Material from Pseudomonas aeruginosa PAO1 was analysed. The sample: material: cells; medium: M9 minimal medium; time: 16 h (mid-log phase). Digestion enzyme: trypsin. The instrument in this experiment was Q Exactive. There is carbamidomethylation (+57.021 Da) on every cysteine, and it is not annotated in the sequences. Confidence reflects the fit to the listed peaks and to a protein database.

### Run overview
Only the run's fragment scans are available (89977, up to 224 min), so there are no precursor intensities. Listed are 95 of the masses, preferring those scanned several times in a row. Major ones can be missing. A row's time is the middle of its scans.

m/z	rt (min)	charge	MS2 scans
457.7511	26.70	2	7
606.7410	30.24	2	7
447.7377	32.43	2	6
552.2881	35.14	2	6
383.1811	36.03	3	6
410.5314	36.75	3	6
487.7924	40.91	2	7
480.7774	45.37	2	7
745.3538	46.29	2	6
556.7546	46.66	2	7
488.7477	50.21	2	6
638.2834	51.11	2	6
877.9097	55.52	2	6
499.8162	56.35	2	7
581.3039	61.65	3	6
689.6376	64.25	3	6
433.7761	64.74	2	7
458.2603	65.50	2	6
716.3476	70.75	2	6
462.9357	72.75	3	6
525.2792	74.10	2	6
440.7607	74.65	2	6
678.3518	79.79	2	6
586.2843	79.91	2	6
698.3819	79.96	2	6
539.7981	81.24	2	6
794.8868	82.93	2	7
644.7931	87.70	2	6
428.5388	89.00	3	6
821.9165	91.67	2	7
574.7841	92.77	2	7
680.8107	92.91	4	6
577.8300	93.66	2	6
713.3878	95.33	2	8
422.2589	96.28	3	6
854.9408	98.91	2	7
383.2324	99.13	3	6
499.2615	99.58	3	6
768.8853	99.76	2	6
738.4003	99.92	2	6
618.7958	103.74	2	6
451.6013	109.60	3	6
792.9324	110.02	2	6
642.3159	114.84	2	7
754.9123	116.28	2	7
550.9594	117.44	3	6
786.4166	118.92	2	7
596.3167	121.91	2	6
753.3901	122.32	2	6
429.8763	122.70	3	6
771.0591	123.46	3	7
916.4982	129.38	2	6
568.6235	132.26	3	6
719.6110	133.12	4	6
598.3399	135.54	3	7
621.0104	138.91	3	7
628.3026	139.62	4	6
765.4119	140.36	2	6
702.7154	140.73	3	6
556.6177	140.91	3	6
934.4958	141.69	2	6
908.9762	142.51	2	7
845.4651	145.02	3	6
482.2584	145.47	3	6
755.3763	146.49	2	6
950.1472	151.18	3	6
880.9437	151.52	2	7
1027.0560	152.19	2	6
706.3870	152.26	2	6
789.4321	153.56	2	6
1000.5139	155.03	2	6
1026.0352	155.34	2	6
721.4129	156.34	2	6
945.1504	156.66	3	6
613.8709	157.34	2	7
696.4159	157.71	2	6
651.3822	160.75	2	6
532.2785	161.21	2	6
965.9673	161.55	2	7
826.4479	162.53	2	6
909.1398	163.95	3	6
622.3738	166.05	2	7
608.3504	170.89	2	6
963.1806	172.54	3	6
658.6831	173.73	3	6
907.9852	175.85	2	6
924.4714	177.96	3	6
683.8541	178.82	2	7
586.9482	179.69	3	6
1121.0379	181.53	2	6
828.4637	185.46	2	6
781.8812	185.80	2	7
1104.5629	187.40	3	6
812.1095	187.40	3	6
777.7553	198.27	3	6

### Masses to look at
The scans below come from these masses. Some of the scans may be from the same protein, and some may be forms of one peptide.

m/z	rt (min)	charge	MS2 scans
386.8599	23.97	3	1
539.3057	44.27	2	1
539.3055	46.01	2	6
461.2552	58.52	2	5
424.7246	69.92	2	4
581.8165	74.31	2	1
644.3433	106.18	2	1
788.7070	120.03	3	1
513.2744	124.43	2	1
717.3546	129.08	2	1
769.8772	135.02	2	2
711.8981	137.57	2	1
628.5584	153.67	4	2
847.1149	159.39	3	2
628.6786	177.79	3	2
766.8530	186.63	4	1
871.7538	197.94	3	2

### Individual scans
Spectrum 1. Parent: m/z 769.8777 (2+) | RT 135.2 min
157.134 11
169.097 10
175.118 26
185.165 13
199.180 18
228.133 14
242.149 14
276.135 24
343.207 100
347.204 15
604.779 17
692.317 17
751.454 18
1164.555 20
Fragment matches: 175.118 (y1+); 343.207 (y3+); 1164.555 (y10+); 276.135 (b3+); 169.097 (internal-PA)
Best candidate: AGFVELETYADPAR 90%
Source protein: N-acetyltransferase domain-containing protein (PA1062, Q9I4R2)

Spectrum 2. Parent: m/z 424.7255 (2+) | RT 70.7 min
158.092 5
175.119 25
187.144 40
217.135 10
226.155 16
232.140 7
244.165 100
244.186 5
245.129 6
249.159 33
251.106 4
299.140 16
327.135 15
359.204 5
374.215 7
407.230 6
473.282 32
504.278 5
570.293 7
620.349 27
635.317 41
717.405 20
Fragment matches: 175.119 (y1+); 374.215 (y3+); 473.282 (y4+); 620.349 (y5+); 717.405 (y6+); 359.204 (y6++); 158.092 (y1-NH3+)
Best candidate: MPFVAQR 99%
Source protein: aminomethyltransferase (gcvT2, Q9I140)

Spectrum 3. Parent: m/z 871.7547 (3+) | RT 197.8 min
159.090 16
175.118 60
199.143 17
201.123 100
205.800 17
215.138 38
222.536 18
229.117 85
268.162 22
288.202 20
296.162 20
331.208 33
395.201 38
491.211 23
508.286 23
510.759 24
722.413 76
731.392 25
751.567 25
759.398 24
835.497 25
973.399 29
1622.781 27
Fragment matches: 175.118 (y1+); 395.201 (y3+); 508.286 (y4+); 722.413 (y6+); 835.497 (y7+); 229.117 (b2+); 491.211 (b4+); 201.123 (a2+); 215.138 (internal-IT)
Best candidate: VEFDPDGNITDANENFLTLLGYR 90%
Source protein: Biofilm dispersion protein BdlA (bdlA, Q9I3S1)

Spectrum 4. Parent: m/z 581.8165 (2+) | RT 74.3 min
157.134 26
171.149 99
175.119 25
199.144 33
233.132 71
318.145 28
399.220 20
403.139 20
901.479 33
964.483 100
Fragment matches: 175.119 (y1+); 964.483 (y8+); 199.144 (b2+); 399.220 (b4+); 901.479 (b8+); 171.149 (a2+)
Best candidate: VVEAVQQFSR 90%
Source protein: Biofilm dispersion protein BdlA (bdlA, Q9I3S1)

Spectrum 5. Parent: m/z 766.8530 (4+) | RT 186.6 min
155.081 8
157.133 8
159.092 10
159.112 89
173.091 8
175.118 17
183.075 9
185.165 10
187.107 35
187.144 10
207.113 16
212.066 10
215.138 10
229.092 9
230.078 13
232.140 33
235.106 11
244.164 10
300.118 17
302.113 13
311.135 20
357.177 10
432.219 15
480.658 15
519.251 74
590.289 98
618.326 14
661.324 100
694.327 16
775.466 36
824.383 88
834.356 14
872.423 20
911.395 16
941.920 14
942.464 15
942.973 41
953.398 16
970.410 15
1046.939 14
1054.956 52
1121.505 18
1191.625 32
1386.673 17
Fragment matches: no ion series assigned
Best candidate: unidentified

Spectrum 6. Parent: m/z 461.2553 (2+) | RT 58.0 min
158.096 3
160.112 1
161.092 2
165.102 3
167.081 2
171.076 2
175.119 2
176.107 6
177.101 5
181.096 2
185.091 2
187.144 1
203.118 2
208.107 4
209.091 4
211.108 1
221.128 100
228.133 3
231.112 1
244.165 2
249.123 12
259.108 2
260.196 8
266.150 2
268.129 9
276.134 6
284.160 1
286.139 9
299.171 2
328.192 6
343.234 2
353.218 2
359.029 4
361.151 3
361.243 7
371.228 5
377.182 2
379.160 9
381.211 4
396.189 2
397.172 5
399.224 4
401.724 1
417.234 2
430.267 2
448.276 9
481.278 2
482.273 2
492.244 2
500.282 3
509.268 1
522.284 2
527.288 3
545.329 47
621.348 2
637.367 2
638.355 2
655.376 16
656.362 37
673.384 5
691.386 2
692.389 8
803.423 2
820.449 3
Fragment matches: 260.196 (y2+); 361.243 (y3+); 448.276 (y4+); 545.329 (y5+); 673.384 (y6+); 820.449 (y7+); 249.123 (b2+); 377.182 (b3+); 343.234 (y3-H2O+); 430.267 (y4-H2O+); 655.376 (y6-H2O+); 656.362 (y6-NH3+); 328.192 (y6-H2O++); 803.423 (y7-NH3+); 401.724 (y7-H2O++); 231.112 (b2-H2O+); 221.128 (a2+); 167.081 (internal-PS-H2O); 185.091 (internal-PS); 268.129 (internal-PST-H2O); 276.134 (internal-FQ); 286.139 (internal-PST); 399.224 (internal-PSTL)
Best candidate: TFQPSTLK 99%
Source protein: Large ribosomal subunit protein bL34 (rpmH, P29436)

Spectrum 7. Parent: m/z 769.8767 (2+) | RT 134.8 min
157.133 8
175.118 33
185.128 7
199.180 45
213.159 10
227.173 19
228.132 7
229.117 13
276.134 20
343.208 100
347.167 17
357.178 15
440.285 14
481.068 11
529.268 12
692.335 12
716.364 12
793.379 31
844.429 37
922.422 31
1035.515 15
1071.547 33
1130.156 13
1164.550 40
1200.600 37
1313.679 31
The same precursor as scan 1 and at about the same time. The peaks in common include that scan's b3+, y1+, y3+ and y10+.
Fragment matches: 175.118 (y1+); 343.208 (y3+); 529.268 (y5+); 692.335 (y6+); 793.379 (y7+); 922.422 (y8+); 1035.515 (y9+); 1164.550 (y10+); 276.134 (b3+); 229.117 (internal-VE)
Best candidate: AGFVELETYADPAR 99%
Source protein: N-acetyltransferase domain-containing protein (PA1062, Q9I4R2)
Probable co-eluting peptide: LIIENIQQQIGDR, charge 2, m/z 770.43; its peaks: 227.173 (b2+); 347.167 (y3+); 716.364 (y6+); 844.429 (y7+); 1071.547 (y9+); 1200.600 (y10+); 1313.679 (y11+)

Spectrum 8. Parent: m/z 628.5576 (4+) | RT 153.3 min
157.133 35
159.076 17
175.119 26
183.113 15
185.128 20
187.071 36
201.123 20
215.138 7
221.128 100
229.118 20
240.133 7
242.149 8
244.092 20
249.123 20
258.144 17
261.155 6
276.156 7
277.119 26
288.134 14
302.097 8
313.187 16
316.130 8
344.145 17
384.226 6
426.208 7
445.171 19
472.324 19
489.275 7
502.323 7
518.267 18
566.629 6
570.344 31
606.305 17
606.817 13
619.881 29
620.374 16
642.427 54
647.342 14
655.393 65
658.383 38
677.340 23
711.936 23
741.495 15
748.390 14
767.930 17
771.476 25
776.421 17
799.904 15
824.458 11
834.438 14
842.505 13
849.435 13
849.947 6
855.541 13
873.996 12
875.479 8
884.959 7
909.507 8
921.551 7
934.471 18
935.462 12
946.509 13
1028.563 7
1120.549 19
Fragment matches: no ion series assigned
Best candidate: unknown

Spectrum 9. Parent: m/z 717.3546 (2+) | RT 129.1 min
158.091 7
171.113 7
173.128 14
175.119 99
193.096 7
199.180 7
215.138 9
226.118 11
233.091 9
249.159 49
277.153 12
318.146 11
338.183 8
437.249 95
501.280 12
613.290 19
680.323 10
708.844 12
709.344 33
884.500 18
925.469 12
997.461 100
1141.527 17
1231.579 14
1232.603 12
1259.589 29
Fragment matches: no ion series assigned
Best candidate: none found

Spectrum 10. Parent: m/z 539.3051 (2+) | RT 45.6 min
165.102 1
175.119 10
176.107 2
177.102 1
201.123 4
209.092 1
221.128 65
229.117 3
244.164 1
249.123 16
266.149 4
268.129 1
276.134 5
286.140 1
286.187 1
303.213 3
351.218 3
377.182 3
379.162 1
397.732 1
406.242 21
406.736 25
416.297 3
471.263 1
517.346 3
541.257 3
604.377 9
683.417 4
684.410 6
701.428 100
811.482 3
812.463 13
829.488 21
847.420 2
Relative to scan 6, the neutral mass is about 156.10 Da heavier. Recurring here: that scan's b2+ and b3+. Shifted by that mass: that scan's y2+ to 416.297 (y3+ here), y3+ to 517.346 (y4+ here), y4+ to 604.377 (y5+ here), y5+ to 701.428 (y6+ here), y6+ to 829.488 (y7+ here).
Fragment matches: 175.119 (y1+); 303.213 (y2+); 416.297 (y3+); 517.346 (y4+); 604.377 (y5+); 701.428 (y6+); 351.218 (y6++); 829.488 (y7+); 249.123 (b2+); 377.182 (b3+); 286.187 (y2-NH3+); 683.417 (y6-H2O+); 811.482 (y7-H2O+); 812.463 (y7-NH3+); 406.242 (y7-H2O++); 406.736 (y7-NH3++); 221.128 (a2+); 268.129 (internal-PST-H2O); 276.134 (internal-FQ); 286.140 (internal-PST)
Best candidate: TFQPSTLKR 99%
Source protein: Large ribosomal subunit protein bL34 (rpmH, P29436)

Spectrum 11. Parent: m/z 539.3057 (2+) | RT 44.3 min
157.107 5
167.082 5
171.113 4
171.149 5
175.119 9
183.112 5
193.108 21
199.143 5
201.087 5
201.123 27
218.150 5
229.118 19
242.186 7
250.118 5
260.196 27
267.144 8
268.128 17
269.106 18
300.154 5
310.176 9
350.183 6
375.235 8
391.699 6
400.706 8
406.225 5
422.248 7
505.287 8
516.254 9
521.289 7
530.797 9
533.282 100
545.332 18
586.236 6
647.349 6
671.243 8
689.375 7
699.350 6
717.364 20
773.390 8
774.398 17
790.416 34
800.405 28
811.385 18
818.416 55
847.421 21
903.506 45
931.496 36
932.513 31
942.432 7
Relative to scan 6, the neutral mass is about 156.10 Da heavier. Recurring here: that scan's y2+ and y5+. Shifted by that mass: that scan's b3+ to 533.282 (b4+ here).
Fragment matches: 260.196 (y2+); 545.332 (y5+); 533.282 (b4+); 267.144 (b4++); 717.364 (b6+); 818.416 (b7+); 931.496 (b8+); 242.186 (y2-H2O+); 516.254 (b4-NH3+); 699.350 (b6-H2O+); 350.183 (b6-H2O++); 800.405 (b7-H2O+); 400.706 (b7-H2O++); 505.287 (a4+); 689.375 (a6+); 790.416 (a7+); 903.506 (a8+); 530.797 (precursor-NH3++)
Best candidate: RTFQPSTLK 98%
Source protein: Large ribosomal subunit protein bL34 (rpmH, P29436)

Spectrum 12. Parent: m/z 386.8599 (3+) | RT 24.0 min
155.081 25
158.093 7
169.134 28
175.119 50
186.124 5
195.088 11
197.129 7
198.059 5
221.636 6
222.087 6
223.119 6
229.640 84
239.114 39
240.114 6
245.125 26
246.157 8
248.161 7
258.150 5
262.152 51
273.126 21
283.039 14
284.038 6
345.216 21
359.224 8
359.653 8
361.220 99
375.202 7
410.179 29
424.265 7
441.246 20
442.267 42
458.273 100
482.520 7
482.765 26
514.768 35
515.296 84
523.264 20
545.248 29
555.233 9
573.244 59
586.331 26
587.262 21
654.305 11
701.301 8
Fragment matches: 175.119 (y1+); 262.152 (y2+); 361.220 (y3+); 458.273 (y4+); 229.640 (y4++); 515.296 (y5+); 258.150 (y5++); 586.331 (y6+); 375.202 (y7++); 239.114 (b2+); 410.179 (b5+); 573.244 (b6+); 701.301 (b8+); 158.093 (y1-NH3+); 245.125 (y2-NH3+); 441.246 (y4-NH3+); 555.233 (b6-H2O+); 545.248 (a6+); 155.081 (internal-GP); 169.134 (internal-PV-CO); 195.088 (internal-HG); 197.129 (internal-PV)
Best candidate: THGGGYAGPVSR 99%
Source protein: 3-carboxy-cis,cis-muconate cycloisomerase (PA3516, Q9HY93)

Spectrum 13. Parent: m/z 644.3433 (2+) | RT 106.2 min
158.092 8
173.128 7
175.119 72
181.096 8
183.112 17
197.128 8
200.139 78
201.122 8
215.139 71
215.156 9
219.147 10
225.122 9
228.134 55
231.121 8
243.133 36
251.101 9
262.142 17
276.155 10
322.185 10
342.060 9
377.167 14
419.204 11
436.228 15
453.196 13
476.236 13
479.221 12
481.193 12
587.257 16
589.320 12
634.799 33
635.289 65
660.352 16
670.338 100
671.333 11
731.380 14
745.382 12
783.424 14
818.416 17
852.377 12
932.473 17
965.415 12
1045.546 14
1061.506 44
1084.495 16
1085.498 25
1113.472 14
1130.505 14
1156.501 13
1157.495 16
Fragment matches: 262.142 (y2+); 377.167 (y3+); 476.236 (y4+); 589.320 (y5+); 660.352 (y6+); 731.380 (y7+); 818.416 (y8+); 932.473 (y9+); 1045.546 (y10+); 243.133 (b2+); 225.122 (b2-H2O+); 215.139 (a2+)
Best candidate: ELLNSAALVDDK 99%
Source protein: Cell shape-determining protein MreC (mreC, Q9HVU1)

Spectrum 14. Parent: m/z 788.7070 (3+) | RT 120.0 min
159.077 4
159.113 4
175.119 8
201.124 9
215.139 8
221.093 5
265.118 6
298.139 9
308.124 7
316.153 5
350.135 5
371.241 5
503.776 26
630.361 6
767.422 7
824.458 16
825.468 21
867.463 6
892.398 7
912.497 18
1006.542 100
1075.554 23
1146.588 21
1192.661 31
Fragment matches: 175.119 (y1+); 630.361 (y6+); 767.422 (y7+); 1006.542 (y10+); 503.776 (y10++); 1192.661 (y12+); 308.124 (b3+); 159.077 (internal-TG); 201.124 (internal-IS); 221.093 (internal-GY); 265.118 (internal-YT); 350.135 (internal-GYE)
Best candidate: SGYTGEDGYEISVPAAHAEALAR 90%
Source protein: aminomethyltransferase (gcvT2, Q9I140)

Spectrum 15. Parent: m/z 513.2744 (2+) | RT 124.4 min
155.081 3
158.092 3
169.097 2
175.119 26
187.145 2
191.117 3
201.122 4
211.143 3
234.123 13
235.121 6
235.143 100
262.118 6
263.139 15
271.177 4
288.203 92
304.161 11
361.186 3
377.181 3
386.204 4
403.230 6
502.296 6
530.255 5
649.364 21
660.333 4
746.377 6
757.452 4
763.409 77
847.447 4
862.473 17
Fragment matches: 175.119 (y1+); 288.203 (y2+); 403.230 (y3+); 502.296 (y4+); 649.364 (y5+); 763.409 (y6+); 862.473 (y7+); 263.139 (b2+); 377.181 (b3+); 158.092 (y1-NH3+); 271.177 (y2-NH3+); 386.204 (y3-NH3+); 746.377 (y6-NH3+); 235.143 (a2+); 234.123 (internal-NF-CO); 262.118 (internal-NF); 361.186 (internal-VNF)
Best candidate: YVNFVDLR 99%
Source protein: Uncharacterized protein PA3808 (PA3808, Q51384)

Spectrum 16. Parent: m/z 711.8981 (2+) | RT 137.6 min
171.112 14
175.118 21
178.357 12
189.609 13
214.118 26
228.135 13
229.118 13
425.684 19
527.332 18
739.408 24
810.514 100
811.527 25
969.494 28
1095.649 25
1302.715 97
Fragment matches: 175.118 (y1+); 527.332 (y5+); 739.408 (y7+); 969.494 (y9+); 171.112 (b2+); 228.135 (b3+)
Best candidate: GLGLLTEPDAPLAR 90%
Source protein: Probable oxidoreductase (PA2906, Q9HZU1)

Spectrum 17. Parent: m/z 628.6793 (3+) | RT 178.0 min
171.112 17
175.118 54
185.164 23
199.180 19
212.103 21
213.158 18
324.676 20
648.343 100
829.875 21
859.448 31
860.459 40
Fragment matches: 175.118 (y1+); 648.343 (y5+); 324.676 (y5++); 859.448 (y7+); 213.158 (b2+); 185.164 (a2+); 171.112 (internal-IG); 212.103 (internal-PN)
Best candidate: VLVSELIGVDPNPFTQR 90%
Source protein: Cell shape-determining protein MreC (mreC, Q9HVU1)

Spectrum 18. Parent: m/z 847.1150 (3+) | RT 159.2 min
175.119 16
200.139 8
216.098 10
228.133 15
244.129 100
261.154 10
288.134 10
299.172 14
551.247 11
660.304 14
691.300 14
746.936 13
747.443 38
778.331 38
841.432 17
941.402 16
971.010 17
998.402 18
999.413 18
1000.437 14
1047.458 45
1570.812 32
Fragment matches: no ion series assigned
Best candidate: not identified

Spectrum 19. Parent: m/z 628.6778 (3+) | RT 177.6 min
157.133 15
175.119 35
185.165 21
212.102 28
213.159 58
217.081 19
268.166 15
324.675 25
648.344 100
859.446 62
Same precursor as scan 17 and at about the same time. Shared peaks include that scan's b2+, y1+, y5+, y5++ and y7+.
Fragment matches: 175.119 (y1+); 648.344 (y5+); 324.675 (y5++); 859.446 (y7+); 213.159 (b2+); 185.165 (a2+); 212.102 (internal-PN); 217.081 (internal-SE)
Best candidate: VLVSELIGVDPNPFTQR 90%
Source protein: Cell shape-determining protein MreC (mreC, Q9HVU1)

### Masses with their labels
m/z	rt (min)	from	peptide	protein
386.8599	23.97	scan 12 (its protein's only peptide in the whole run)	THGGGYAGPVSR	3-carboxy-cis,cis-muconate cycloisomerase (Q9HY93) (rests on one peptide)
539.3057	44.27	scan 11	RTFQPSTLK	rpmH
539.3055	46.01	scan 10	TFQPSTLKR	rpmH
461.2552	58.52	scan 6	TFQPSTLK	rpmH
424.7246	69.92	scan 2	MPFVAQR	gcvT2
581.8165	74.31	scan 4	VVEAVQQFSR	bdlA
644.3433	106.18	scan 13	ELLNSAALVDDK	mreC
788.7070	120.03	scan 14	SGYTGEDGYEISVPAAHAEALAR	gcvT2
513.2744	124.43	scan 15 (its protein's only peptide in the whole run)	YVNFVDLR	PA3808 (rests on one peptide)
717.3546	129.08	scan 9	unassigned	-
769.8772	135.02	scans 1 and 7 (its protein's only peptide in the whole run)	AGFVELETYADPAR	N-acetyltransferase domain-containing protein (Q9I4R2) (rests on one peptide)
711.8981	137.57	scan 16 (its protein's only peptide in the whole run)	GLGLLTEPDAPLAR	Probable oxidoreductase (Q9HZU1) (rests on one peptide)
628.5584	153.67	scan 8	unassigned	-
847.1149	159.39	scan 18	unassigned	-
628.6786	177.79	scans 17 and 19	VLVSELIGVDPNPFTQR	mreC
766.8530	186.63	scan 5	unassigned	-
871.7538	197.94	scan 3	VEFDPDGNITDANENFLTLLGYR	bdlA

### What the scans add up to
- Scans 2 and 14: 2 peptides of aminomethyltransferase (gcvT2, Q9I140). These scans cover residues 189-211 and 363-369 of its 373 residues.
- Scans 3 and 4: 2 peptides of Biofilm dispersion protein BdlA (bdlA, Q9I3S1). These scans cover residues 11-33 and 402-411 of its 417 residues.
- Scans 6, 10 and 11: 3 peptides of Large ribosomal subunit protein bL34 (rpmH, P29436). These scans cover residues 3-12 of its 44 residues.
- Scans 13, 17 and 19: 2 peptides of Cell shape-determining protein MreC (mreC, Q9HVU1). These scans cover residues 90-118 of its 330 residues.